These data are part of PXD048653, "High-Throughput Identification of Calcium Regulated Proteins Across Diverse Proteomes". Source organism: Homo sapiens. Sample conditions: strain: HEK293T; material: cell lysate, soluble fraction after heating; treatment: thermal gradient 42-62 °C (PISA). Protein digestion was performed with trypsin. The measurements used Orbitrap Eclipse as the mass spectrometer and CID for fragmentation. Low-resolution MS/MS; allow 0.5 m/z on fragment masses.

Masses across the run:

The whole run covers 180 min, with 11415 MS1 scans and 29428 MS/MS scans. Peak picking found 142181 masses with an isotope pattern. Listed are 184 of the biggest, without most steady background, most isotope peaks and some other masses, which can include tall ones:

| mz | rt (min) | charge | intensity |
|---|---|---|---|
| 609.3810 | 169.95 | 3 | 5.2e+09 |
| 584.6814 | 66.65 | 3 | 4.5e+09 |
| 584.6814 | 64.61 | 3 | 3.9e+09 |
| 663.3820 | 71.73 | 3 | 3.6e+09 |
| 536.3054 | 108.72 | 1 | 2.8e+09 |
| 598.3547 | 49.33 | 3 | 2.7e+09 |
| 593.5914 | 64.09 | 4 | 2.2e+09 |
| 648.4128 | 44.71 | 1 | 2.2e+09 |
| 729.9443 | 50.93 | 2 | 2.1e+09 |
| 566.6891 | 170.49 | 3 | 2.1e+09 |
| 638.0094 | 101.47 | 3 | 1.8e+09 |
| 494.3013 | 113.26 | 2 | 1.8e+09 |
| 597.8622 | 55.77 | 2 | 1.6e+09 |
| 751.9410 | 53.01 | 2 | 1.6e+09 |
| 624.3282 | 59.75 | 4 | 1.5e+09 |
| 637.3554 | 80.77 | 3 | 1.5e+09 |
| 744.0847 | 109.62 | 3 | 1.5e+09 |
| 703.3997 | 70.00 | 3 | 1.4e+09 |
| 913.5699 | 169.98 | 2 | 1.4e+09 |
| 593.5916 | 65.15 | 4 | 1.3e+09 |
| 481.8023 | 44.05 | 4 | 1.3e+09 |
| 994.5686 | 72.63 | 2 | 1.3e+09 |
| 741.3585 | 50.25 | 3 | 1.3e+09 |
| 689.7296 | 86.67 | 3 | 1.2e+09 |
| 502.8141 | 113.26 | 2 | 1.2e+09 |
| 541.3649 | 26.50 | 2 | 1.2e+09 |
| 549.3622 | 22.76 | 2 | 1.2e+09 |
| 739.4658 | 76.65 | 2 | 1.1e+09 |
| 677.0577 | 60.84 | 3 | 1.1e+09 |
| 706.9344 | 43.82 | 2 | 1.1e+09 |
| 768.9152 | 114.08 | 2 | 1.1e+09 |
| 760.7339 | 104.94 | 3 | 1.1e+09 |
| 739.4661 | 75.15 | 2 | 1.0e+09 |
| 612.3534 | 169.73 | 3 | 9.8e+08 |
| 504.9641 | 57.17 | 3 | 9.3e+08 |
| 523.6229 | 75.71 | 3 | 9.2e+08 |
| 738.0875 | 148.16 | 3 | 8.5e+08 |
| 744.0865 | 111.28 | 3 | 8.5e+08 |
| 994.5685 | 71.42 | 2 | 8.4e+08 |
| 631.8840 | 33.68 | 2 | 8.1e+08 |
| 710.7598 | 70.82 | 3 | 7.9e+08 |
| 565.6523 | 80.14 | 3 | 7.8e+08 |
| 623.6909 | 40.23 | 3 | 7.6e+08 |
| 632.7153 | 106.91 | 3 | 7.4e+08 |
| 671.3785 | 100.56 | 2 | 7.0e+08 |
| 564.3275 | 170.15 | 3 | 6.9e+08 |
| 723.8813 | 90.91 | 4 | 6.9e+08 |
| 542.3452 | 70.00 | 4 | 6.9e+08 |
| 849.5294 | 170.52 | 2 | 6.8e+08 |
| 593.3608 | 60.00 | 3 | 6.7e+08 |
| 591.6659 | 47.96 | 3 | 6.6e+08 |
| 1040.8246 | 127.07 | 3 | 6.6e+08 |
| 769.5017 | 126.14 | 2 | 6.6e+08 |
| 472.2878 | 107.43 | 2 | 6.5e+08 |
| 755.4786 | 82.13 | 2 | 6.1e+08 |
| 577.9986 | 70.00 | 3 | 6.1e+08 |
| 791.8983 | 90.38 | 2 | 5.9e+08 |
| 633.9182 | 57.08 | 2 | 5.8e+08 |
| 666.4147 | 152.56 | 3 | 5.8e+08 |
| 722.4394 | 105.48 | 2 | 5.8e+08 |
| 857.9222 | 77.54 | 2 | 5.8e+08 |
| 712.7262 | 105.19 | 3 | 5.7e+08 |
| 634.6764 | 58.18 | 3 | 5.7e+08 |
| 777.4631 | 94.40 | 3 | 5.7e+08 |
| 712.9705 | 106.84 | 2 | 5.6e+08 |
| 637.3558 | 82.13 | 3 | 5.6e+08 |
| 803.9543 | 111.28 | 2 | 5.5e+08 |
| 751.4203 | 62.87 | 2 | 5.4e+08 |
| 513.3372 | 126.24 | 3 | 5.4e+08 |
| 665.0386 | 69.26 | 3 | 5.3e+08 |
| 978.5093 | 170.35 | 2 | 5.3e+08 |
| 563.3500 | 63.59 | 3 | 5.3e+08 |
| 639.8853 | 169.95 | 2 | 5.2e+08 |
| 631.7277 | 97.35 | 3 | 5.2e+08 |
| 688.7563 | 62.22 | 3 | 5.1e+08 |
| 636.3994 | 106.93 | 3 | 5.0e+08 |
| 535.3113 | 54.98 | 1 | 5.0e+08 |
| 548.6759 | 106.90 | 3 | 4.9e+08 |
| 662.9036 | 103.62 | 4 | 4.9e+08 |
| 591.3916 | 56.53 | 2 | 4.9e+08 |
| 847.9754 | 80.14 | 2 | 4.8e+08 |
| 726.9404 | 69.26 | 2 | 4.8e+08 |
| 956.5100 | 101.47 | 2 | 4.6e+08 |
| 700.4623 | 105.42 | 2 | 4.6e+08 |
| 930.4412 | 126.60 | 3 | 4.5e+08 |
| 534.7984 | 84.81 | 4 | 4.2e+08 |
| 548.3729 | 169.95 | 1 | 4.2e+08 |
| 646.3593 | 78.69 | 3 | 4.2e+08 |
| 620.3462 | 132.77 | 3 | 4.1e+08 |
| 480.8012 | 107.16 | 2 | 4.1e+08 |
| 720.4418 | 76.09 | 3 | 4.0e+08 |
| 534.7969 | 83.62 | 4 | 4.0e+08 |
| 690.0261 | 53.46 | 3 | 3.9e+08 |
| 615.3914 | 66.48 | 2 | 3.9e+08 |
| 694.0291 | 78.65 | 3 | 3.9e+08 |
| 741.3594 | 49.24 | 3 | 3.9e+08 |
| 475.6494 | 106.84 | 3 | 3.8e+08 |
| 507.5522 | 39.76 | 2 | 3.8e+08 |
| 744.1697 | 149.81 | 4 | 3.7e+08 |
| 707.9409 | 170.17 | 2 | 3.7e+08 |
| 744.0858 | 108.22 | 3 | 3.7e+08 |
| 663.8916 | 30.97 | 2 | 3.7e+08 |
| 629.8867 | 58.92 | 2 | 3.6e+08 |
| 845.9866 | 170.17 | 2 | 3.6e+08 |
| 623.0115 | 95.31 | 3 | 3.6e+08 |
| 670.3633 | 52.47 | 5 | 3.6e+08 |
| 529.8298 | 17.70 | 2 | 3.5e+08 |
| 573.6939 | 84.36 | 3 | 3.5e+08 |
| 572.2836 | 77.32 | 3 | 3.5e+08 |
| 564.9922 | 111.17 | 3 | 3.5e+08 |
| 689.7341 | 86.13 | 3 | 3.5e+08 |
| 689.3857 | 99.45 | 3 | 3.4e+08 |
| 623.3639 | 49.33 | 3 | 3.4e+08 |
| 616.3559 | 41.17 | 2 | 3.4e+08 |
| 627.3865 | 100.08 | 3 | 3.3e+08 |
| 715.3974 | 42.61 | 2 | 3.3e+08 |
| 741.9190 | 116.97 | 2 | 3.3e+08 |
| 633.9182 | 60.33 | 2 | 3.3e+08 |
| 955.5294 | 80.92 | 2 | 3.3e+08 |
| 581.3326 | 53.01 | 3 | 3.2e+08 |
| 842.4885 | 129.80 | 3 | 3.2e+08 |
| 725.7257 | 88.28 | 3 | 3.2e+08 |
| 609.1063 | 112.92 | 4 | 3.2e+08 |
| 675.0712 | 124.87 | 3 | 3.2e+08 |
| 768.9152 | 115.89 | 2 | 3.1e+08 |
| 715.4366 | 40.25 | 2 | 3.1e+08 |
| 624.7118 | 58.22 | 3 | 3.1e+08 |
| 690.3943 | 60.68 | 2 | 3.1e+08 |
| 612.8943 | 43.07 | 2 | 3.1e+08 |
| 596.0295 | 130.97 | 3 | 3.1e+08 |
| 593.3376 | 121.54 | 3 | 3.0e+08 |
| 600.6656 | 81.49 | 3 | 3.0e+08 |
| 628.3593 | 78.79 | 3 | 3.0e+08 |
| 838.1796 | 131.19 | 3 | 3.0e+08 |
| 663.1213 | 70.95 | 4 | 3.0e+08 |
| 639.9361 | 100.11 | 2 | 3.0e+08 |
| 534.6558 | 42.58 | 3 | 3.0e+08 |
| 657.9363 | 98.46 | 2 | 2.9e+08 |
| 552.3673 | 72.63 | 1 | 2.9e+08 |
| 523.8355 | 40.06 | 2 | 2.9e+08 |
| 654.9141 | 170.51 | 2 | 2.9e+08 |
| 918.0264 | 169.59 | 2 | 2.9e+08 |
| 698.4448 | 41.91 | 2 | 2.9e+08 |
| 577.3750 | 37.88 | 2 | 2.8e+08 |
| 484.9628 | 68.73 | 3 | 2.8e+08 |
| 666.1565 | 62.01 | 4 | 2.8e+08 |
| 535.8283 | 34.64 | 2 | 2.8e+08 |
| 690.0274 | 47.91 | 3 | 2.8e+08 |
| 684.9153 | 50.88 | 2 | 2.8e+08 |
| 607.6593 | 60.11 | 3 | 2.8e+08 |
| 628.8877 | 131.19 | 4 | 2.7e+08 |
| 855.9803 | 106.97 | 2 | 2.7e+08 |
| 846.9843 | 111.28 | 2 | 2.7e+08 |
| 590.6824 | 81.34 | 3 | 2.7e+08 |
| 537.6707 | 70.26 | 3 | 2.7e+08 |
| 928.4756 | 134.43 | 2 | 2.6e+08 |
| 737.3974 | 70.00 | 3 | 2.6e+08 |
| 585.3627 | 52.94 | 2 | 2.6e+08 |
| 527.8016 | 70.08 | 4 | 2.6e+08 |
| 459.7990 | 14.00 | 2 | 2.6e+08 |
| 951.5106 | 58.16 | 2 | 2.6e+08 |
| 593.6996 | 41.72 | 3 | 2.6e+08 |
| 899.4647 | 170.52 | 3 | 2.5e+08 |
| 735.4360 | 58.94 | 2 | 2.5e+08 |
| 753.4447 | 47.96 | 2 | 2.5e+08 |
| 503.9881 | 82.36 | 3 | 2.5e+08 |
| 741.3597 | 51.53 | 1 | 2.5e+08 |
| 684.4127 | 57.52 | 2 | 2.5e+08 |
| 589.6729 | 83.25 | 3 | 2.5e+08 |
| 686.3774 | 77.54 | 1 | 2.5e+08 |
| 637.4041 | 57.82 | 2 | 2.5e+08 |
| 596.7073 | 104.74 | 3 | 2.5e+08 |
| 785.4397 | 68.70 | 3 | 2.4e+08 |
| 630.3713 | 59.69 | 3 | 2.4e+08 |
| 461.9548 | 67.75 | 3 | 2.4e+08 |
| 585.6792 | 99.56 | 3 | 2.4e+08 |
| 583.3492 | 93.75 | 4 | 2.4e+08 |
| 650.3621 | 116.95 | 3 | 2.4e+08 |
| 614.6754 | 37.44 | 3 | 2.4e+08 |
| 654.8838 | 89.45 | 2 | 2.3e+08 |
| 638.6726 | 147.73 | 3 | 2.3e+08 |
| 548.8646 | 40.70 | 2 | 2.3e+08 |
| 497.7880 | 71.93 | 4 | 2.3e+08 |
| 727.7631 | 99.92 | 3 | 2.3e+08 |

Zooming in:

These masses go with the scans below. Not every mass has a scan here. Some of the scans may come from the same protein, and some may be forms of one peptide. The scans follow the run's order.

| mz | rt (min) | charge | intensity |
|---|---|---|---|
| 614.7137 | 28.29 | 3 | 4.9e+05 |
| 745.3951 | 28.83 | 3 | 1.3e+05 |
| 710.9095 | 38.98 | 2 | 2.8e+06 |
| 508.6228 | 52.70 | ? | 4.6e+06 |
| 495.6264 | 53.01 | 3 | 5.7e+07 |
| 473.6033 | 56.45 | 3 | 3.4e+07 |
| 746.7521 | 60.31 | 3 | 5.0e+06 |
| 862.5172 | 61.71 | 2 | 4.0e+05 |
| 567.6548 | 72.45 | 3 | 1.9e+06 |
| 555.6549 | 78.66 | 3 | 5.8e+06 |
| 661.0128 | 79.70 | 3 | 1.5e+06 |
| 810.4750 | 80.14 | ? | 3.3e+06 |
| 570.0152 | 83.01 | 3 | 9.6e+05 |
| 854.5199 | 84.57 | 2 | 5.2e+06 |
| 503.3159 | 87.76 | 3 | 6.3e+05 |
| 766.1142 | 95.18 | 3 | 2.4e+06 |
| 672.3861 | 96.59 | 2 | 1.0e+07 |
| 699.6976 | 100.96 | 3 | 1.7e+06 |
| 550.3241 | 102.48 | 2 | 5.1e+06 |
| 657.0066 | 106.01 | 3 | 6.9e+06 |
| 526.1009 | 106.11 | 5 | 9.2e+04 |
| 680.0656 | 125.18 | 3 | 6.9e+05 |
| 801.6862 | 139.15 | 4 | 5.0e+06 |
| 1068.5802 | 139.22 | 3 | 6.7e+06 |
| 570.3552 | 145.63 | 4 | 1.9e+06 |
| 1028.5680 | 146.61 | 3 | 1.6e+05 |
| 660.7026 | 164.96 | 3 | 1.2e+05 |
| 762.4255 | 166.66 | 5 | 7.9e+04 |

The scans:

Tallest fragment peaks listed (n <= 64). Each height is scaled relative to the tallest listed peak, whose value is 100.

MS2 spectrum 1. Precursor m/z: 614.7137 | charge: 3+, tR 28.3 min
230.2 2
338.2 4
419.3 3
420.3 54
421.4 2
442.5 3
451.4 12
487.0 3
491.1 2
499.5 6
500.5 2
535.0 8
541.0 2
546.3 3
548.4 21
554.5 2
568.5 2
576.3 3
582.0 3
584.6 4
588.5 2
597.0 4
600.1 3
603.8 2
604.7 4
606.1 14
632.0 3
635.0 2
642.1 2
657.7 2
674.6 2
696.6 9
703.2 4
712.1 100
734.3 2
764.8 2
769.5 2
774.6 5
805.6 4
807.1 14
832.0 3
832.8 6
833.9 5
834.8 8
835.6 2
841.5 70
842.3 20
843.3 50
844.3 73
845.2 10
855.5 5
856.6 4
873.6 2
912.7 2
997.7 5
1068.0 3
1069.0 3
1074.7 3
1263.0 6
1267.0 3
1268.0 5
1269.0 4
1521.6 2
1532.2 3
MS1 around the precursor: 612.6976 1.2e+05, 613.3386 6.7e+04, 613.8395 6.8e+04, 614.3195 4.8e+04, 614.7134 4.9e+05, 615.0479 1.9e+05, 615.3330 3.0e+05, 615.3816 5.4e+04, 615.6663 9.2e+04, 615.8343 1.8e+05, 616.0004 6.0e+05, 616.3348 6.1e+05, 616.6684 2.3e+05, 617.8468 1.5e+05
Marked peaks:
- b4^2+, 338.2
- b1, 420.3
- b1 M+1, 421.4
- y1, 451.4
- y4^2+, 535.0
- y5^2+, 584.6
- y6^2+, 635.0
- b8^2+, 696.6
- y8-H2O^2+, 703.2
- y8^2+, 712.1
- b5, 774.6
- y3, 997.7
Shortlist:
1. [TMTpro]-DPGTVANK[TMTpro]K[TMTpro] (very high)

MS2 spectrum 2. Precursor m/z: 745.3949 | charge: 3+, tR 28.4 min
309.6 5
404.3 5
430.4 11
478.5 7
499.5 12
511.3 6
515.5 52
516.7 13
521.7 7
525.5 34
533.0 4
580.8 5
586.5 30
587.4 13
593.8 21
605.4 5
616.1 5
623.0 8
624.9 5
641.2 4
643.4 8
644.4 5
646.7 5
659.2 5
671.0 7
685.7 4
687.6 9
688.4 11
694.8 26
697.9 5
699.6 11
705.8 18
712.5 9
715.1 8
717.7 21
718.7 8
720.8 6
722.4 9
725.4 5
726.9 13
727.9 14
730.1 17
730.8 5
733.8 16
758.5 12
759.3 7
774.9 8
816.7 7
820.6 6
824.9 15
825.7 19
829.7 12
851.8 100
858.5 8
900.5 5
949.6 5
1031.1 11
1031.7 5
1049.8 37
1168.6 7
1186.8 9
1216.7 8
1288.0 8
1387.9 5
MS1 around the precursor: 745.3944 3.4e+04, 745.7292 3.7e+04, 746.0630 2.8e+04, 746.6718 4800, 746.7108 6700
Marked peaks:
- b1, 404.3
- y5, 515.5
- b10^2+, 525.5
- y6, 586.5
- y6 M+1, 587.4
- y13^2+, 593.8
- b5, 646.7
- b13-H2O^2+, 659.2
- y7, 687.6
- b14-H2O^2+, 694.8
- b15-H2O^2+, 730.1
- b6, 733.8
- y8, 758.5
- y8 M+1, 759.3
- b7, 820.6
- y9, 829.7
- b18-H2O^2+ or y20^2+, 851.8
- b10-H2O, 1031.7
- b10, 1049.8
- b14-H2O, 1387.9
Shortlist:
1. [TMTpro]-VAGGGSSGATPTSAAATAPSGVR (very high)

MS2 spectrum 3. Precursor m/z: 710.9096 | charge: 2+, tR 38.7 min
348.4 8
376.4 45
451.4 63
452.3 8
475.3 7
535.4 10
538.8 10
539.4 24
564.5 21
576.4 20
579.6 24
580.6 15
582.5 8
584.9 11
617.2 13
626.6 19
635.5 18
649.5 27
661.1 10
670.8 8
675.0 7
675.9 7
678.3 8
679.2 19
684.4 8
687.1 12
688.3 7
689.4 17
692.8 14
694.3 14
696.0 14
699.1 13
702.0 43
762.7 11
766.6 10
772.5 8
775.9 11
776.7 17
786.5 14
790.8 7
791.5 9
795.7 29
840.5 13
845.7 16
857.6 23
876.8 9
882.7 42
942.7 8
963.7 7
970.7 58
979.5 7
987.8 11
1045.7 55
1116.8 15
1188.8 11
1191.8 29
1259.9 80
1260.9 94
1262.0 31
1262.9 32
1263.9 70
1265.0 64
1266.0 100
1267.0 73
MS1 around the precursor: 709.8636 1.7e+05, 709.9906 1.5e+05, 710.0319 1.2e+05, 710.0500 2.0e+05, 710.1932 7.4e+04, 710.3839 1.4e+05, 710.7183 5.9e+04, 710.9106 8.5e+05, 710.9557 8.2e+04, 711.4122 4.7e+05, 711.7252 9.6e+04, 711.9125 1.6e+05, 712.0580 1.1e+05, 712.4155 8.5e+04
Marked peaks:
- a1, 348.4
- b1, 376.4
- y1, 451.4
- y1 M+1, 452.3
- b2, 539.4
- y2, 564.5
- b3, 626.6
- y3, 635.5
- parent-H2O^2+, 702.0
- b4, 786.5
- y4, 795.7
- b5, 857.6
- y5, 882.7
- a6, 942.7
- b6, 970.7
- y6, 1045.7
Shortlist:
1. [TMTpro]-AYSC[Carbamidomethyl]ALK[TMTpro] (very high)

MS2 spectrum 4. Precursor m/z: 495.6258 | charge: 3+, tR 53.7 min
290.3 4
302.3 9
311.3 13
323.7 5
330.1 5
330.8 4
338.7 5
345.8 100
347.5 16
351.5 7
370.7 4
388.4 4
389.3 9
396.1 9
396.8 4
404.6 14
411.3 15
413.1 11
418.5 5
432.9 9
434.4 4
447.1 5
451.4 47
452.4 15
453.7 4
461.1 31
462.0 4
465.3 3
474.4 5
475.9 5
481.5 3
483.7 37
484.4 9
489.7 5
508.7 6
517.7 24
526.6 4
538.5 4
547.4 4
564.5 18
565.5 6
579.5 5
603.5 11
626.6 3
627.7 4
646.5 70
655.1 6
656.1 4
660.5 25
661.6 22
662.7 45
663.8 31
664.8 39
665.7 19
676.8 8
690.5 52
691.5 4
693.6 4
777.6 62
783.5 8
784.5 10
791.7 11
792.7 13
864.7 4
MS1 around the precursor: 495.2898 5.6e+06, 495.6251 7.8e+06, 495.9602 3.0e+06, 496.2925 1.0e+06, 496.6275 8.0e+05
Marked peaks:
- b3^2+, 347.5
- y4^2+, 396.8
- y1, 451.4
- y5^2+, 461.1
- y6^2+ or b6^2+, 517.7
- y3-NH3, 660.5
- b3, 693.6
- y4, 792.7
Shortlist:
1. [TMTpro]-FIQDPEK[TMTpro] (high)

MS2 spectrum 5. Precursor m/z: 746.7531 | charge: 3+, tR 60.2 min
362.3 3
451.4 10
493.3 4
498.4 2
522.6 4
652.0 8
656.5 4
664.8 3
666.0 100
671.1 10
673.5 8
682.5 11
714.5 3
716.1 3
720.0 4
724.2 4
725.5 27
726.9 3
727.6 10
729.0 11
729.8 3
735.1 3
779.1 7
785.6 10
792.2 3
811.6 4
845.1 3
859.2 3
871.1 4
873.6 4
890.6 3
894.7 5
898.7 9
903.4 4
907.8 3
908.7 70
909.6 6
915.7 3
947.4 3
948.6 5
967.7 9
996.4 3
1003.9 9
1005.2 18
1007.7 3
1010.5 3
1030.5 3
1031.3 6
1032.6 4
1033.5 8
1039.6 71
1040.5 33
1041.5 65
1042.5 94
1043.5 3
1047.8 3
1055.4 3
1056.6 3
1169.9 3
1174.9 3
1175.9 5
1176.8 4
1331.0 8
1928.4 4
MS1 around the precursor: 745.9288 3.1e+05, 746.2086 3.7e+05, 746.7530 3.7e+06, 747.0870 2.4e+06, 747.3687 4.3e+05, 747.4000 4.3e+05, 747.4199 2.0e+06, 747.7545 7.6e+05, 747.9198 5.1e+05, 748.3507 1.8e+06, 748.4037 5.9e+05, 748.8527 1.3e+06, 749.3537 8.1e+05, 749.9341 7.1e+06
Marked peaks:
- b1, 362.3
- y1, 451.4
- b2, 493.3
- y2, 522.6
- b3, 656.5
- b6^2+, 666.0
- y6^2+, 671.1
- y3, 682.5
- b7^2+, 714.5
- y7^2+, 727.6
- b8^2+, 779.1
- b4, 785.6
- y8^2+, 792.2
- y4, 811.6
- b9^2+, 859.2
- y9^2+, 873.6
- b10^2+, 894.7
- b5, 898.7
- y5, 908.7
- y5 M+1, 909.6
- b6, 1331.0
Shortlist:
1. [TMTpro]-GMYELK[TMTpro]PEC[Carbamidomethyl]AK[TMTpro] (very high)

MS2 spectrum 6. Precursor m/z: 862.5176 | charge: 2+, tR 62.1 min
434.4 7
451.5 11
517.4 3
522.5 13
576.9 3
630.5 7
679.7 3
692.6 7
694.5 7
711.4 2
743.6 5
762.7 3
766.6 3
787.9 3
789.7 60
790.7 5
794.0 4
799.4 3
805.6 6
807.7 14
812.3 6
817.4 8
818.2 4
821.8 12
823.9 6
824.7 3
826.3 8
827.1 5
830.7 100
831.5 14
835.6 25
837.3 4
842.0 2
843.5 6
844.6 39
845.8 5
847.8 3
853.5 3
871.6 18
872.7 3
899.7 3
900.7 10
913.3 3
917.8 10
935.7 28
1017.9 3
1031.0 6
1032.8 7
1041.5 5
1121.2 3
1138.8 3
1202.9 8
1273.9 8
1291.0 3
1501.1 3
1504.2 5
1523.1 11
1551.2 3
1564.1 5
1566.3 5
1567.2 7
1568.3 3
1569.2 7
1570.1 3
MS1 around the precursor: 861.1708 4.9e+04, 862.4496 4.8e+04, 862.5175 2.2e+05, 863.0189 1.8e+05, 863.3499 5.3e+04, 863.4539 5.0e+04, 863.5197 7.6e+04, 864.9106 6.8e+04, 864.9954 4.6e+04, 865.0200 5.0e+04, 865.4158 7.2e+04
Marked peaks:
- b1, 434.4
- y1, 451.5
- y2, 522.5
- y4, 692.6
- b3, 694.5
- y5, 789.7
- y5 M+1, 790.7
- b4, 807.7
- y6-H2O, 899.7
- y6-NH3, 900.7
- y6, 917.8
- b5, 935.7
- y7, 1031.0
- b6, 1032.8
- b8, 1202.9
- y9, 1291.0
Shortlist:
1. [TMTpro]-EM[Oxidation]IIQPGIAK[TMTpro] (very high)

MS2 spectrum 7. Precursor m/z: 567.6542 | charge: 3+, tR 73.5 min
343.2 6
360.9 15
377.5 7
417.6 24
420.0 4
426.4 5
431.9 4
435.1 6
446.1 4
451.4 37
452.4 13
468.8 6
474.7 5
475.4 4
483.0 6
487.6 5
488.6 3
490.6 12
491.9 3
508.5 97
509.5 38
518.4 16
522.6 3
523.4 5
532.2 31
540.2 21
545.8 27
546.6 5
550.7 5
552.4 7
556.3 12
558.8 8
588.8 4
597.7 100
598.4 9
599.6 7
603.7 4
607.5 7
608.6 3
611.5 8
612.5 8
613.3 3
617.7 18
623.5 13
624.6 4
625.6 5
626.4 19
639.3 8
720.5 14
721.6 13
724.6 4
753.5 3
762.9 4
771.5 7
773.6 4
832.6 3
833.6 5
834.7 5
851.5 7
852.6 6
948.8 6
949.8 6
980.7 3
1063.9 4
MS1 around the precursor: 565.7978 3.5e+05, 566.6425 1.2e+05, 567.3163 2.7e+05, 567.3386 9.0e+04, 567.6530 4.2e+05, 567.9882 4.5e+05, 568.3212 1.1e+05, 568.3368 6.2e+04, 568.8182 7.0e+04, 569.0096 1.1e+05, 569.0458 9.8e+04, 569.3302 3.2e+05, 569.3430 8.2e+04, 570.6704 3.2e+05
Marked peaks:
- b4^2+, 360.9
- b5^2+, 417.6
- y1, 451.4
- y1 M+1, 452.4
- y2, 508.5
- y2 M+1, 509.5
- b7^2+, 532.2
- b8^2+, 597.7
- b3, 607.5
- b3 M+1, 608.6
- y3, 639.3
- b4, 720.5
- y4, 753.5
- b5, 833.6
Shortlist:
1. [TMTpro]-STNILDNMGK[TMTpro] (very high)

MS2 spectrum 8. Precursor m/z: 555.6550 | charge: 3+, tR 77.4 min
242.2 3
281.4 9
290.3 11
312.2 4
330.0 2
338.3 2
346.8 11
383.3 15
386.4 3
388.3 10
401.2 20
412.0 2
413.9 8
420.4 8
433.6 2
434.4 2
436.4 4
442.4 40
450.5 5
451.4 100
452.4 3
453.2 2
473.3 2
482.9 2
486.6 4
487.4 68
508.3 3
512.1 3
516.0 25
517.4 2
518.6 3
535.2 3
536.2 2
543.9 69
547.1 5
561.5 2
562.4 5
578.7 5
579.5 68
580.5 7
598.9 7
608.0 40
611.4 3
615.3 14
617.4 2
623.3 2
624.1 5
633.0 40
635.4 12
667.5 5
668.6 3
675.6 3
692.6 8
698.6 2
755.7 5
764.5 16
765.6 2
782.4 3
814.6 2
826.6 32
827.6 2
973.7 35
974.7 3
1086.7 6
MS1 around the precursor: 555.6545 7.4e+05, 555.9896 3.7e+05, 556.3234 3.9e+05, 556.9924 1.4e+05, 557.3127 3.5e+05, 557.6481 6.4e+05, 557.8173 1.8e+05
Marked peaks:
- y2^2+, 290.3
- y3^2+, 346.8
- b5^2+, 413.9
- y4^2+, 420.4
- y1, 451.4
- y1 M+1, 452.4
- b6^2+, 487.4
- b2-H2O, 517.4
- b7^2+, 543.9
- y2-H2O, 561.5
- y2-NH3, 562.4
- y2, 579.5
- y2 M+1, 580.5
- b8^2+, 608.0
- y3-NH3, 675.6
- y3, 692.6
- b3, 698.6
- b4, 755.7
- b5, 826.6
- b5 M+1, 827.6
- b6, 973.7
- b6 M+1, 974.7
- b7, 1086.7
Shortlist:
1. [TMTpro]-ETYGAFLQK[TMTpro] (very high)

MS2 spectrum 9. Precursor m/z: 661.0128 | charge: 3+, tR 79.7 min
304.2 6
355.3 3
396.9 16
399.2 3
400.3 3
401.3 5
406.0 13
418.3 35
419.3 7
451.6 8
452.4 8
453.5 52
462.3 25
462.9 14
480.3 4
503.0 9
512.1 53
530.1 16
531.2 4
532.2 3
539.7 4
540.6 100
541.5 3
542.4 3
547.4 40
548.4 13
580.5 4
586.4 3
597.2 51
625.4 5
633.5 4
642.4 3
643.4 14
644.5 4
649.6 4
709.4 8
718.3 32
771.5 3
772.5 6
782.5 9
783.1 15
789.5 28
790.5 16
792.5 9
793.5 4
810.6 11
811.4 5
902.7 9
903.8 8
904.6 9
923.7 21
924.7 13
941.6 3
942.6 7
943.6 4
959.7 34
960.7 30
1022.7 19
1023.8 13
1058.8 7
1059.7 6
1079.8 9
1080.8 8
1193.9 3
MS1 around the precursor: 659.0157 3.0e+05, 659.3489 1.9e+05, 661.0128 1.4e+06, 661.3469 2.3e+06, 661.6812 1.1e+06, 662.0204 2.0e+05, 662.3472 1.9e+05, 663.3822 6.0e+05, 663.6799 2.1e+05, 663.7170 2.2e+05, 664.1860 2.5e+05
Marked peaks:
- y2, 304.2
- y3-NH3, 401.3
- b4^2+, 406.0
- y3, 418.3
- y3 M+1, 419.3
- b1, 452.4
- y8^2+, 480.3
- b6^2+, 512.1
- y9^2+, 530.1
- b7^2+, 540.6
- y4, 547.4
- y4 M+1, 548.4
- b2, 580.5
- y10^2+, 586.4
- b8^2+, 597.2
- y5-H2O, 642.4
- y5-NH3, 643.4
- y5-NH3 M+1, 644.5
- b10^2+, 718.3
- y6-H2O, 771.5
- y6-NH3, 772.5
- a4 or b11^2+, 782.5
- y6, 789.5
- y6 M+1, 790.5
- b4-H2O, 792.5
- b4, 810.6
- b4 M+1, 811.4
- y7, 902.7
- b5, 923.7
- b5 M+1, 924.7
- y8-H2O, 941.6
- y8-NH3, 942.6
- y8-NH3 M+1, 943.6
- y8, 959.7
- b6, 1022.7
- b6 M+1, 1023.8
- y9, 1058.8
- b7, 1079.8
Shortlist:
1. [TMTpro]-M[Oxidation]QETLVGLELENER (very high)

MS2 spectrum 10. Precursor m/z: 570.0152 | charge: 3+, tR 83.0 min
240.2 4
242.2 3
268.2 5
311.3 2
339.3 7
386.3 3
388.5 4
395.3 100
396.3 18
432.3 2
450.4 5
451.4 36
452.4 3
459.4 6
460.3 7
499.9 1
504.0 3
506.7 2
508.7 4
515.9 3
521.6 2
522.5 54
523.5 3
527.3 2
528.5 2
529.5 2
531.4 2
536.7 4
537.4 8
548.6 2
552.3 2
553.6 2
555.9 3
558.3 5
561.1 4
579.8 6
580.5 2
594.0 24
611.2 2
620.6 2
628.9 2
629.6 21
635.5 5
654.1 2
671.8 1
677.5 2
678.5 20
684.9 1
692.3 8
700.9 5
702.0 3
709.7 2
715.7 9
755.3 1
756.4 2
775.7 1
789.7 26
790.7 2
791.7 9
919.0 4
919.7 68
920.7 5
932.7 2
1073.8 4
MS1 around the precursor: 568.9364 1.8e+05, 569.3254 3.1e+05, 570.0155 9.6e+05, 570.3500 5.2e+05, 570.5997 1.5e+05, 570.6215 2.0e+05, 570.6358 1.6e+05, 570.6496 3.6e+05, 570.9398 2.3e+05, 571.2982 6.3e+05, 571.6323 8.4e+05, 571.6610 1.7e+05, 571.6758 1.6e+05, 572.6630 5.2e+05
Relative to scan 6, this peptide measures about 16.00 Da lighter. The peaks in common include that scan's y1, y2 and y5. Moved by the same mass: scan 6's b3 to 678.5, b4 to 791.7, b5 to 919.7.
Marked peaks:
- y5^2+, 395.3
- y1, 451.4
- y1 M+1, 452.4
- y6^2+, 459.4
- y7^2+, 515.9
- y2, 522.5
- y2 M+1, 523.5
- b7^2+ or a2, 537.4
- b8^2+, 594.0
- b9-H2O^2+, 620.6
- b9^2+, 629.6
- y3, 635.5
- b3, 678.5
- y5, 789.7
- y5 M+1, 790.7
- b4, 791.7
- b5, 919.7
- b5 M+1, 920.7
- b7, 1073.8
Shortlist:
1. [TMTpro]-EMIIQPGIAK[TMTpro] (very high)

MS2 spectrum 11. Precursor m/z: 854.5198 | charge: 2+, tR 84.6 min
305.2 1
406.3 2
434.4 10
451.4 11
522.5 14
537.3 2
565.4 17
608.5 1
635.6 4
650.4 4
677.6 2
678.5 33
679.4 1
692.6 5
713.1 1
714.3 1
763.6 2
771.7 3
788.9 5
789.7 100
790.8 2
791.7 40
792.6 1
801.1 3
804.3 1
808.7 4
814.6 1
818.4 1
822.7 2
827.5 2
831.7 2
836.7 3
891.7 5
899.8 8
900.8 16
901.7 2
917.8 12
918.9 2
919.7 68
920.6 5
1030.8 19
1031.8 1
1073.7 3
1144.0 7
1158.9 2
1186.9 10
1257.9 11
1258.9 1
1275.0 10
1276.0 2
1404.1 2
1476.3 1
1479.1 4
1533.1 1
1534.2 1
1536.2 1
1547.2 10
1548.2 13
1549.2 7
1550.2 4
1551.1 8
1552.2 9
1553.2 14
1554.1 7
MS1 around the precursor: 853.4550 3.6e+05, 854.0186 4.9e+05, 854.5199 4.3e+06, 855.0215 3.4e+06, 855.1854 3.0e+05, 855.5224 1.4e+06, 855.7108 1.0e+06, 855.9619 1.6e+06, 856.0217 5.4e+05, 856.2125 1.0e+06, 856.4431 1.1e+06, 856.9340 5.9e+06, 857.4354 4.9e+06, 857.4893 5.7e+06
The same neutral mass as scan 10, at another charge, but 2 min later. Recurring here: that scan's b3, b4, b5, b7, y1, y2, y3 and y5.
Marked peaks:
- b1, 434.4
- y1, 451.4
- y2, 522.5
- b2, 565.4
- y3, 635.6
- a3, 650.4
- b3, 678.5
- b3 M+1, 679.4
- y4, 692.6
- y5-H2O, 771.7
- y5, 789.7
- y5 M+1, 790.8
- b4, 791.7
- b4 M+1, 792.6
- a5, 891.7
- y6-H2O, 899.8
- y6-NH3, 900.8
- y6, 917.8
- y6 M+1, 918.9
- b5, 919.7
- b5 M+1, 920.6
- y7, 1030.8
- y7 M+1, 1031.8
- b7, 1073.7
- y8, 1144.0
- a8, 1158.9
- b8, 1186.9
- b9, 1257.9
- b9 M+1, 1258.9
- y9, 1275.0
- y9 M+1, 1276.0
Shortlist:
1. [TMTpro]-EMIIQPGIAK[TMTpro] (very high)

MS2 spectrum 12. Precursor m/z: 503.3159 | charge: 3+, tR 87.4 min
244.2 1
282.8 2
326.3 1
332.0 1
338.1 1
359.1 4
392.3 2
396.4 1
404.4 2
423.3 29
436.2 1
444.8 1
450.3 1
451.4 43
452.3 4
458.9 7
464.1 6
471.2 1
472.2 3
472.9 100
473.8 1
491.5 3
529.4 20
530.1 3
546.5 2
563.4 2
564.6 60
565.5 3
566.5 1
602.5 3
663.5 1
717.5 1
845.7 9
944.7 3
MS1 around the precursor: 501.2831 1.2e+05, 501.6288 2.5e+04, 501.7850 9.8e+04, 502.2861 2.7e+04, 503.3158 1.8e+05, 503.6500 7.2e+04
Marked peaks:
- b5^2+, 423.3
- y1, 451.4
- y1 M+1, 452.3
- b6-H2O^2+, 464.1
- b6^2+, 472.9
- b7^2+, 529.4
- y2-H2O, 546.5
- y2, 564.6
- y2 M+1, 565.5
- b3, 602.5
- b5, 845.7
- b6, 944.7
Shortlist:
1. [TMTpro]-SPLDQVLK[TMTpro] (very high)

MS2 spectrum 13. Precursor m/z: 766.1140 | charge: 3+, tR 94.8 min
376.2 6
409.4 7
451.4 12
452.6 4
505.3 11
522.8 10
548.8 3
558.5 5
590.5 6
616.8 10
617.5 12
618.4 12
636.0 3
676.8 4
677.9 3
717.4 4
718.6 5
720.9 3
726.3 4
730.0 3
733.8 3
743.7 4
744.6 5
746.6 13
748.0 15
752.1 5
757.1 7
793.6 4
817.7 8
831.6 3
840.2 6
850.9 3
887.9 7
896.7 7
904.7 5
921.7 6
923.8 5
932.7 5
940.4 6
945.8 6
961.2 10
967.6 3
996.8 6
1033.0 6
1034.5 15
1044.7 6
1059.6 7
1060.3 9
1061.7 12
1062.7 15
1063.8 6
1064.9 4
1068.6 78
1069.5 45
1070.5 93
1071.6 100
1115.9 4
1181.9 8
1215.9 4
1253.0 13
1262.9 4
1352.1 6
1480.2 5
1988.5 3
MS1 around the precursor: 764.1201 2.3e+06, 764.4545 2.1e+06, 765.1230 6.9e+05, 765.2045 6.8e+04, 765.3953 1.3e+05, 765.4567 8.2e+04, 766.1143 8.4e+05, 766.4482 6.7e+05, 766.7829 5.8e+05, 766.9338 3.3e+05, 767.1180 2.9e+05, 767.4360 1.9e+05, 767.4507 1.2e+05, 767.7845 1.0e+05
Marked peaks:
- b1, 376.2
- y1, 451.4
- b2, 505.3
- b7^2+, 522.8
- b8^2+, 558.5
- b3, 618.4
- y9^2+, 676.8
- b11-H2O^2+, 743.7
- b4, 746.6
- y4, 793.6
- b5, 817.7
- y12^2+, 840.2
- y13^2+, 896.7
- y5, 921.7
- b14^2+, 923.8
- b6, 945.8
- y14^2+, 961.2
- y6, 1034.5
- b7, 1044.7
- b8, 1115.9
- y7, 1181.9
- y8, 1253.0
- b9, 1262.9
Shortlist:
1. [TMTpro]-AELQAQVAFLQGERK[TMTpro] (very high)

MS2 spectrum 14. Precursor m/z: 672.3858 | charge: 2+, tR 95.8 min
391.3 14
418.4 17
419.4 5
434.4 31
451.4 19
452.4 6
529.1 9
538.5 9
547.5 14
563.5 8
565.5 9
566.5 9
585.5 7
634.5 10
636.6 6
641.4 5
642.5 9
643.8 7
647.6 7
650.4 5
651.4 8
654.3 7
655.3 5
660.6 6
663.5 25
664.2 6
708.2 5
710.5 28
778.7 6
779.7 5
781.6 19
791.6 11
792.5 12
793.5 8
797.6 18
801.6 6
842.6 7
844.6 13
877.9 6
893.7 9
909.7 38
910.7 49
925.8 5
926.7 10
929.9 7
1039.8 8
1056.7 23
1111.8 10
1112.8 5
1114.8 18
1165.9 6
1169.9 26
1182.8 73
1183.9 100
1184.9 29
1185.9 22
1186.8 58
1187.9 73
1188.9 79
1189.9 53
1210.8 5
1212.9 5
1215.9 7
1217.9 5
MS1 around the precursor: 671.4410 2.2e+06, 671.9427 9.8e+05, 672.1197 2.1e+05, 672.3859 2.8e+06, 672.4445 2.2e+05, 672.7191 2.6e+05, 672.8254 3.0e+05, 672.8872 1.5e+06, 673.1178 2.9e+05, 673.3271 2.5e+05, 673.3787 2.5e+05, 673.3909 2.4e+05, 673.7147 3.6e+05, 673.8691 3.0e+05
Marked peaks:
- y3-NH3, 418.4
- y3-NH3 M+1, 419.4
- b1, 434.4
- b2, 547.5
- y4, 563.5
- y5, 634.5
- parent-H2O^2+, 663.5
- b3, 710.5
- b4, 781.6
- y6, 797.6
- y7-NH3, 893.7
- b5, 909.7
- y7, 910.7
- b6-NH3, 1039.8
- b6, 1056.7
- b7, 1169.9
Shortlist:
1. [TMTpro]-ELYAQFLR (very high)

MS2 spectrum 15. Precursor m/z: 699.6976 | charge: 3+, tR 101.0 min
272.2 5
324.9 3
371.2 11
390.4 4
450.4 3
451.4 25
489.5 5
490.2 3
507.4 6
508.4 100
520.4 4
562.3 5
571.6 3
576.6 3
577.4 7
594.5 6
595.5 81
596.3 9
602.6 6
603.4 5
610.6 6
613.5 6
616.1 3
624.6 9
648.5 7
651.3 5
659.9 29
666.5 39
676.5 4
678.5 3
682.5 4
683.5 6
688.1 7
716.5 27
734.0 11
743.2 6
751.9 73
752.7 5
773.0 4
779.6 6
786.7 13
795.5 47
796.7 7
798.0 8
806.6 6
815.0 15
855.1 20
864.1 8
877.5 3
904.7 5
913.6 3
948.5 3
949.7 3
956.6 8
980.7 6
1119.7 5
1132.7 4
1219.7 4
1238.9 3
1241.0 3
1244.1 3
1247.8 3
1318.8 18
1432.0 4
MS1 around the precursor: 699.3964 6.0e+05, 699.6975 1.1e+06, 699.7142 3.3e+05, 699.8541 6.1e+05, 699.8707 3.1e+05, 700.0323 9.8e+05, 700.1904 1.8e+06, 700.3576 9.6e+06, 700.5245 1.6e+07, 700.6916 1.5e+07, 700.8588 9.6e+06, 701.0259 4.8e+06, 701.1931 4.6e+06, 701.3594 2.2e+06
Marked peaks:
- b3, 272.2
- b4, 371.2
- y5^2+, 390.4
- y1, 451.4
- y2, 508.4
- y8^2+, 571.6
- y3-H2O, 577.4
- y3, 595.5
- y3 M+1, 596.3
- b6, 613.5
- b11^2+, 624.6
- y4-H2O, 648.5
- b12^2+, 659.9
- y4, 666.5
- b13^2+, 716.5
- y11-H2O^2+, 734.0
- b14^2+, 751.9
- y5, 779.6
- b15-H2O^2+, 786.7
- b15^2+, 795.5
- b16-H2O^2+, 815.0
- y13-H2O^2+, 855.1
- y13^2+, 864.1
- y14^2+, 913.6
- b9, 956.6
- b10, 1119.7
- b11, 1247.8
- b12, 1318.8
Shortlist:
1. GDVVNQDDLYQALASGK[TMTpro] (very high)

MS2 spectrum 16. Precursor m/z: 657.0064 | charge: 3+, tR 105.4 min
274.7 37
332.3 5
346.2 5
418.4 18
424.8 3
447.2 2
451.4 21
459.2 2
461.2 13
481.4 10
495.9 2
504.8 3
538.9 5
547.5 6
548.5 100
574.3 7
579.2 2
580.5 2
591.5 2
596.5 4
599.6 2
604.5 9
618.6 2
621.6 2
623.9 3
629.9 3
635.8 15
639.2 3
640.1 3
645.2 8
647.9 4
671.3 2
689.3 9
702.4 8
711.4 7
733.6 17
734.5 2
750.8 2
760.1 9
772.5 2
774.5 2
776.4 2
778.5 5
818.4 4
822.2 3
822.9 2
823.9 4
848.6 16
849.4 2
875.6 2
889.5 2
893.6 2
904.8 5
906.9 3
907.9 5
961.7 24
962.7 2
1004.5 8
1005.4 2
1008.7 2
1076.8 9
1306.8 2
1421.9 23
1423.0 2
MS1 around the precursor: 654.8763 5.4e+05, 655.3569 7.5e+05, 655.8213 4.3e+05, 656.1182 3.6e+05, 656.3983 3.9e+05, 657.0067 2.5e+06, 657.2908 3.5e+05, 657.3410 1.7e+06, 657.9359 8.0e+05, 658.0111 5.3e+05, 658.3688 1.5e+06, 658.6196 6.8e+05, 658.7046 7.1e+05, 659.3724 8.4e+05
Marked peaks:
- y2^2+, 274.7
- b1, 418.4
- y1, 451.4
- b5^2+, 481.4
- y6-H2O^2+, 495.9
- b6^2+, 538.9
- y2, 548.5
- b7^2+, 596.5
- b2, 604.5
- b8-H2O^2+, 645.2
- b9-H2O^2+, 702.4
- b9^2+, 711.4
- b3, 733.6
- b3 M+1, 734.5
- b10^2+, 760.1
- y10^2+, 776.4
- y4, 778.5
- b4, 848.6
- b4 M+1, 849.4
- y5-H2O, 875.6
- y5, 893.6
- b5, 961.7
- b5 M+1, 962.7
- y6, 1008.7
- b6, 1076.8
- b8, 1306.8
- b9, 1421.9
- b9 M+1, 1423.0
Shortlist:
1. [TMTpro]-IWEDLDDDDPK[TMTpro] (very high)

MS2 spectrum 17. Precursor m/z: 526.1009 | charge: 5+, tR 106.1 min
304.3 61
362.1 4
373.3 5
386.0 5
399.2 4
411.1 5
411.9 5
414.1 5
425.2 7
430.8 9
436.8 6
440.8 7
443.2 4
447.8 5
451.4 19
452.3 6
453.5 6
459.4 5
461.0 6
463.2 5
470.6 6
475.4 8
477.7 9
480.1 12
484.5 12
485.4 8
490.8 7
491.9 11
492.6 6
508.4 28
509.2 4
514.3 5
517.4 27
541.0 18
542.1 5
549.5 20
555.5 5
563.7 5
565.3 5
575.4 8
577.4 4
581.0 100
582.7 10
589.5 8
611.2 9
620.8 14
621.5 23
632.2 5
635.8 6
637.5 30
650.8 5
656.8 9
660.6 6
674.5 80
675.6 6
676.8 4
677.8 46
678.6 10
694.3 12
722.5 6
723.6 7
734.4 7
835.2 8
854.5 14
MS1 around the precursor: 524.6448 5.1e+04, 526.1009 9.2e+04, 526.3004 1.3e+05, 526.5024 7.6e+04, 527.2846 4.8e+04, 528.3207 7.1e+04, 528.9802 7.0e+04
Marked peaks:
- y2^2+, 304.3
- y5^2+, 480.1
- b8^2+, 484.5
- b9^2+, 541.0
- y7^2+, 581.0
- b4 or y2-H2O, 589.5
- b10^2+, 620.8
- y8^2+, 637.5
- b11^2+, 677.8
- y9^2+, 694.3
- y3, 722.5
- b7, 854.5
Shortlist:
1. [TMTpro]-GVAGAHGLLC[Carbamidomethyl]LLSDHVDK[TMTpro]R (very high)

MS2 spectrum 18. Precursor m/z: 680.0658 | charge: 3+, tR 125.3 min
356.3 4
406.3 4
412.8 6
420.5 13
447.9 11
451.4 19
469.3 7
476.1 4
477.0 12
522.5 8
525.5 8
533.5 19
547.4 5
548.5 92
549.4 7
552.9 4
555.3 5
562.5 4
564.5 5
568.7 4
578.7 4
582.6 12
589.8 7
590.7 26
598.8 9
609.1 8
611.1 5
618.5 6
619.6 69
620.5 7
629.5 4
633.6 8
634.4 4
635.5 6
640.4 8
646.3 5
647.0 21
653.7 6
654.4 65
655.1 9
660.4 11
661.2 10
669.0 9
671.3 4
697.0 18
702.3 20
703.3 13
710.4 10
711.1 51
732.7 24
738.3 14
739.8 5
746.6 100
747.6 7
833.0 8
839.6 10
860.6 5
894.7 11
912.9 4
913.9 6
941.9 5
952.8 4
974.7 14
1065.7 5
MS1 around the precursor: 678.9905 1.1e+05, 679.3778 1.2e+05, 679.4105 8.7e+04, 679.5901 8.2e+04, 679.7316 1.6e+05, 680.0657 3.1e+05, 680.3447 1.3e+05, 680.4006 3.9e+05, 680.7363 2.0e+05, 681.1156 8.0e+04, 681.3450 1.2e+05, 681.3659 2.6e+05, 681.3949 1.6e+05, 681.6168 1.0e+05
Marked peaks: -
Shortlist: not identified

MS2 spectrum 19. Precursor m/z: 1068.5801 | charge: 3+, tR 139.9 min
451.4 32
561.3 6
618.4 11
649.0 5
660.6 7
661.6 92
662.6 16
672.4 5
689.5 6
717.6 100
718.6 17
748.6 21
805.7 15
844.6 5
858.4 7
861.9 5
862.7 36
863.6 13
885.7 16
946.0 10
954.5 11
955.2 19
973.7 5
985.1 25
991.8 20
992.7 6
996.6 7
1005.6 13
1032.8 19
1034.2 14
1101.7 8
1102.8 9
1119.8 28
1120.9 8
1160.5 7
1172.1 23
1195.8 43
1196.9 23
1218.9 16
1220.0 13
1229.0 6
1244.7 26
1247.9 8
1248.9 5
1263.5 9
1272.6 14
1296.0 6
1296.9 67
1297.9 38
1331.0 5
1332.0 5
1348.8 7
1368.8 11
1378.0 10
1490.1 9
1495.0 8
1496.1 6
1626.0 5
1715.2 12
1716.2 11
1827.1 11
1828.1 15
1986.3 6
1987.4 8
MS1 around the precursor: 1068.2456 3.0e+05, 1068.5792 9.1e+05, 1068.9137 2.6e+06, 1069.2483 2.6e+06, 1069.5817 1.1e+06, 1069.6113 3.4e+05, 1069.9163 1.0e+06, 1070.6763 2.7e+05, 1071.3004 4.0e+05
Marked peaks:
- y1, 451.4
- b5, 618.4
- b11^2+, 649.0
- y3, 661.6
- y3 M+1, 662.6
- b6, 717.6
- b6 M+1, 718.6
- y4, 748.6
- y5, 805.7
- y6-H2O, 844.6
- b15^2+, 858.4
- y6, 862.7
- y6 M+1, 863.6
- b8, 885.7
- y16^2+, 954.5
- y7-H2O, 973.7
- y7, 991.8
- y7 M+1, 992.7
- b9, 1032.8
- b19-H2O^2+, 1034.2
- y8-H2O, 1101.7
- y8-NH3, 1102.8
- y8, 1119.8
- y8 M+1, 1120.9
- y19^2+, 1160.5
- b21^2+, 1172.1
- b10 or y20^2+, 1195.8
- y9, 1218.9
- y9 M+1, 1220.0
- b23^2+, 1229.0
- y21^2+, 1244.7
- b24-H2O^2+, 1263.5
- b24^2+, 1272.6
- b11, 1296.9
- b11 M+1, 1297.9
- y10, 1332.0
- y24-H2O^2+, 1348.8
- y12, 1490.1
- b13, 1495.0
- b13 M+1, 1496.1
- b15, 1715.2
- b15 M+1, 1716.2
- b18, 1986.3
- b18 M+1, 1987.4
Shortlist:
1. [TMTpro]-AGGAGVPAFYTPTGYGTLVQEGGSPIK[TMTpro] (very high)

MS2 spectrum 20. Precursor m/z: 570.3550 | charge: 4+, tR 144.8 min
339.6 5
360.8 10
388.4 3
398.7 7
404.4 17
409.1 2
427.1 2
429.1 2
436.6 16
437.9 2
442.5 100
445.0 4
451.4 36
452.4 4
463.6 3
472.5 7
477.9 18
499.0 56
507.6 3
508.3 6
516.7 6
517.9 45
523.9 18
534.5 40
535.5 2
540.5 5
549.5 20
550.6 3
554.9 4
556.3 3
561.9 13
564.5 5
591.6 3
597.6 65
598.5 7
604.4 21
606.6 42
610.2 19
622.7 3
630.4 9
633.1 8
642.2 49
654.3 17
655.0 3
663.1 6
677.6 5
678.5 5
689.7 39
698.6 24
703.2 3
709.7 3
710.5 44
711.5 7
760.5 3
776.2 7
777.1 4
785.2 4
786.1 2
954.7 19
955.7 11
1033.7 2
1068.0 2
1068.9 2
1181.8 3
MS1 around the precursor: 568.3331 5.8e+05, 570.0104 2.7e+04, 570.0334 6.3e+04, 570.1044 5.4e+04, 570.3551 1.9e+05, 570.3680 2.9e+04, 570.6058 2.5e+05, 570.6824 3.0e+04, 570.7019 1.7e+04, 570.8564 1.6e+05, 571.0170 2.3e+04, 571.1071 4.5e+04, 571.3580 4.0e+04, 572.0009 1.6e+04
Marked peaks:
- b4^2+, 404.4
- y6-H2O^3+, 436.6
- y6^3+ or y2^2+, 442.5
- y1, 451.4
- y1 M+1, 452.4
- b5^2+, 477.9
- y3^2+, 499.0
- y8^3+, 523.9
- b6^2+, 534.5
- y4^2+, 549.5
- b7^2+, 591.6
- b2 or y5-H2O^2+, 597.6
- y5^2+, 606.6
- b8-H2O^2+, 633.1
- b8^2+, 642.2
- y6-H2O^2+, 654.3
- y6^2+, 663.1
- b9-H2O^2+, 689.7
- b9^2+, 698.6
- b3, 710.5
- b3 M+1, 711.5
- y8^2+, 785.2
- b5, 954.7
- b5 M+1, 955.7
- b7, 1181.8
Shortlist:
1. [TMTpro]-EYLPFLNTLK[TMTpro]K[TMTpro] (very high)

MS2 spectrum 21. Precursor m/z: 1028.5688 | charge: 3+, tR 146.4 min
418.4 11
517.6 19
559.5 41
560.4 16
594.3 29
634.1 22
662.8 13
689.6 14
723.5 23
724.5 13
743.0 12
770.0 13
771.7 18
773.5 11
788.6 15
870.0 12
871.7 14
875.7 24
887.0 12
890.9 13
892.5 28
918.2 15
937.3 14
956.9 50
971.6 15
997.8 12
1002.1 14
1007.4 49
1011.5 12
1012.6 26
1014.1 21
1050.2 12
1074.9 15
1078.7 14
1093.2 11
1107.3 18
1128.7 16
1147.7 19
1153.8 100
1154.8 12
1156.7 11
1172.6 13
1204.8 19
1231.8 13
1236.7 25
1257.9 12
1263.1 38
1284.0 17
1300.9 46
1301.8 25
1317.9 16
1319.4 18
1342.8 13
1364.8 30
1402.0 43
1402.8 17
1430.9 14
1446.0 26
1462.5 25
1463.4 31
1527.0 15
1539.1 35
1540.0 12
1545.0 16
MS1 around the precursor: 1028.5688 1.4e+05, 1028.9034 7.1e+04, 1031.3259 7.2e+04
Marked peaks:
- b1, 418.4
- b2, 517.6
- y5, 559.5
- y5 M+1, 560.4
- b4, 689.6
- y14^2+, 770.0
- y7, 771.7
- b5, 788.6
- b6, 875.7
- b15-H2O^2+, 956.9
- b16^2+, 1014.1
- b17^2+, 1078.7
- b18^2+, 1107.3
- y11, 1153.8
- y11 M+1, 1154.8
- b19^2+, 1156.7
- b9, 1204.8
- b21^2+, 1263.1
- y24^2+, 1284.0
- y12, 1300.9
- y12 M+1, 1301.8
- b10, 1317.9
- y13, 1402.0
- y13 M+1, 1402.8
- b11, 1446.0
- b12-H2O, 1527.0
- y14, 1539.1
- y14 M+1, 1540.0
- b12, 1545.0
Shortlist:
1. [TMTpro]-LVTAVSNNTIQVHTFPEGVPDGILTR isolated at M+1 (very high)

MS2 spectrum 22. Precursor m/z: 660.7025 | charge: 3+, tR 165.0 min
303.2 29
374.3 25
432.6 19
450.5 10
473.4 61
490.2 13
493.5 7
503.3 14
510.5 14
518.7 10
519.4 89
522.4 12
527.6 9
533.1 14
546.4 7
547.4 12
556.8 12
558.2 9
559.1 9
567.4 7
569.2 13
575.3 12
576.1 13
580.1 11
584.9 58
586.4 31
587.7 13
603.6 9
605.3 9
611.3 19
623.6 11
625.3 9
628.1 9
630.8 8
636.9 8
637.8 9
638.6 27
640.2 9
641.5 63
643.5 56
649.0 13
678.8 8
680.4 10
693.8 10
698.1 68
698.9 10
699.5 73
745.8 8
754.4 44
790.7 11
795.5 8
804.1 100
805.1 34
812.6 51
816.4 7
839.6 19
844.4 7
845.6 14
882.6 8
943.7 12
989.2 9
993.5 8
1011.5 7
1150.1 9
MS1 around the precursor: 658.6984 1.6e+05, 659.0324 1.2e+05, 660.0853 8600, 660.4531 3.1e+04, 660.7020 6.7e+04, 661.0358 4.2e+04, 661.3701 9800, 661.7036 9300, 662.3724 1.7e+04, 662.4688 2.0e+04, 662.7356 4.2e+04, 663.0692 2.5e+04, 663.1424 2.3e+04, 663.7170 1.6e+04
Marked peaks:
- y2, 303.2
- y3, 374.3
- y4, 473.4
- b6^2+, 519.4
- b2, 567.4
- b7^2+, 584.9
- y5, 586.4
- b8^2+, 641.5
- b3, 680.4
- b9^2+, 698.1
- y6, 699.5
- b10^2+, 754.4
- b4, 795.5
- b11^2+, 804.1
- y7, 812.6
- b12^2+, 839.6
- y8, 943.7
Shortlist:
1. [TMTpro]-DFIDNQMLLLVAQR (very high)

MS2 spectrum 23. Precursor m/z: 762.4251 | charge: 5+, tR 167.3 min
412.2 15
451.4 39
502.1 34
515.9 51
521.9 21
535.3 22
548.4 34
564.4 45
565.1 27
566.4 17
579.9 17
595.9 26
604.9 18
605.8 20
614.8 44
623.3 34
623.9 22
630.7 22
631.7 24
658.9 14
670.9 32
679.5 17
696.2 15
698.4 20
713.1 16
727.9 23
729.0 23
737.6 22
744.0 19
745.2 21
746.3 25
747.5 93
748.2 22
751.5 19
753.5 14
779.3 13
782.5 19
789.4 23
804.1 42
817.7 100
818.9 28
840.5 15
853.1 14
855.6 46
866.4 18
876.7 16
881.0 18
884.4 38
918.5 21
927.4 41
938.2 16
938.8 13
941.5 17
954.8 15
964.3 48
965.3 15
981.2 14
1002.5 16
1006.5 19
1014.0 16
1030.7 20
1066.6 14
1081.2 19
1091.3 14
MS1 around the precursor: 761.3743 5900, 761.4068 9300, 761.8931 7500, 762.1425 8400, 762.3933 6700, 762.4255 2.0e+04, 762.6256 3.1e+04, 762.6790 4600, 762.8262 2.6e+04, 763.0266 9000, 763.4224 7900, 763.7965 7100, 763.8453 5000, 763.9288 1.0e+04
Marked peaks:
- y1, 451.4
- y3^2+ or b6^2+, 515.9
- b2, 535.3
- b4, 747.5
- y13^3+, 817.7
- y14^3+, 855.6
- y15^3+, 884.4
- y3 or b6, 1030.7
Shortlist:
1. [TMTpro]-ETPDPWQSLDPFDSLESK[TMTpro]PFK[TMTpro]K[TMTpro] (very high)

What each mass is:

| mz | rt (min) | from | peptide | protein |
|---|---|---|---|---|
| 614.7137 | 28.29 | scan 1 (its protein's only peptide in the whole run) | [TMTpro]-DPGTVANK[TMTpro]K[TMTpro] | STAM (rests on one peptide) |
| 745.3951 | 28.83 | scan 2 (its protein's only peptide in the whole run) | [TMTpro]-VAGGGSSGATPTSAAATAPSGVR | VASH1 (rests on one peptide) |
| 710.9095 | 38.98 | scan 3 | [TMTpro]-AYSC[Carbamidomethyl]ALK[TMTpro] | WDHD1 |
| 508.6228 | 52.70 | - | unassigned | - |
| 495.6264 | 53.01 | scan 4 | [TMTpro]-FIQDPEK[TMTpro] | UBR2 |
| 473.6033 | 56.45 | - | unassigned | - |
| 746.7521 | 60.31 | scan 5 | [TMTpro]-GMYELK[TMTpro]PEC[Carbamidomethyl]AK[TMTpro] | UBR2 |
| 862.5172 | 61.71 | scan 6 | [TMTpro]-EM[Oxidation]IIQPGIAK[TMTpro] | TBC1D13 |
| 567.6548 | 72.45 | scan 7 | [TMTpro]-STNILDNMGK[TMTpro] | WDHD1 |
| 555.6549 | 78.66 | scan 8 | [TMTpro]-ETYGAFLQK[TMTpro] | EXOC7 |
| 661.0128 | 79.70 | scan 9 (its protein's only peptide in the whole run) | [TMTpro]-M[Oxidation]QETLVGLELENER | MAD1L1 (rests on one peptide) |
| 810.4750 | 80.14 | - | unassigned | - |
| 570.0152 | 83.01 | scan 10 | [TMTpro]-EMIIQPGIAK[TMTpro] | TBC1D13 |
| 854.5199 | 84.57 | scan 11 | [TMTpro]-EMIIQPGIAK[TMTpro] | TBC1D13 |
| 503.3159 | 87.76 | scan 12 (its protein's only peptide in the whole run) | [TMTpro]-SPLDQVLK[TMTpro] | PXDC1 (rests on one peptide) |
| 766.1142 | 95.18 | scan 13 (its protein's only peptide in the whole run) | [TMTpro]-AELQAQVAFLQGERK[TMTpro] | STRN4 (rests on one peptide) |
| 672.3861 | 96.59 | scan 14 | [TMTpro]-ELYAQFLR | TBC1D13 |
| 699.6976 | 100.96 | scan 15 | GDVVNQDDLYQALASGK[TMTpro] | GRHPR |
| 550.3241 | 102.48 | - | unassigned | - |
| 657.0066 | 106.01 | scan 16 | [TMTpro]-IWEDLDDDDPK[TMTpro] | WDHD1 |
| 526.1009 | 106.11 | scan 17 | [TMTpro]-GVAGAHGLLC[Carbamidomethyl]LLSDHVDK[TMTpro]R | GRHPR |
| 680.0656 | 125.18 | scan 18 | unassigned | - |
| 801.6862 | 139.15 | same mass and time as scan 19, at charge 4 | [TMTpro]-AGGAGVPAFYTPTGYGTLVQEGGSPIK[TMTpro] | OXCT1 |
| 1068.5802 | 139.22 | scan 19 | [TMTpro]-AGGAGVPAFYTPTGYGTLVQEGGSPIK[TMTpro] | OXCT1 |
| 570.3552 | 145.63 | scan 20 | [TMTpro]-EYLPFLNTLK[TMTpro]K[TMTpro] | ELP1 |
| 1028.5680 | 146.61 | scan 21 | [TMTpro]-LVTAVSNNTIQVHTFPEGVPDGILTR isolated at M+1 | WDHD1 |
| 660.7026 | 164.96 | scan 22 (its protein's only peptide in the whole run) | [TMTpro]-DFIDNQMLLLVAQR | SSH3 (rests on one peptide) |
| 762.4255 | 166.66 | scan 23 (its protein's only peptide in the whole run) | [TMTpro]-ETPDPWQSLDPFDSLESK[TMTpro]PFK[TMTpro]K[TMTpro] | NCAPH2 (rests on one peptide) |

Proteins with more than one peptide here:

- Scans 3, 7, 16 and 21: 4 peptides of WD repeat and HMG-box DNA-binding protein 1 (WDHD1, O75717). These scans cover residues 39-49, 57-63, 67-92 and 932-941 of its 1129 residues.
- Scans 4 and 5: 2 peptides of E3 ubiquitin-protein ligase UBR2 (UBR2, Q8IWV8). These scans cover residues 829-839 and 1143-1149 of its 1755 residues.
- Scans 6, 10, 11 and 14: 2 peptides of TBC1 domain family member 13 (TBC1D13, Q9NVG8). These scans cover residues 68-85 of its 400 residues.
- Scans 15 and 17: 2 peptides of Glyoxylate reductase/hydroxypyruvate reductase (GRHPR, Q9UBQ7). These scans cover residues 48-66 and 246-262 of its 328 residues.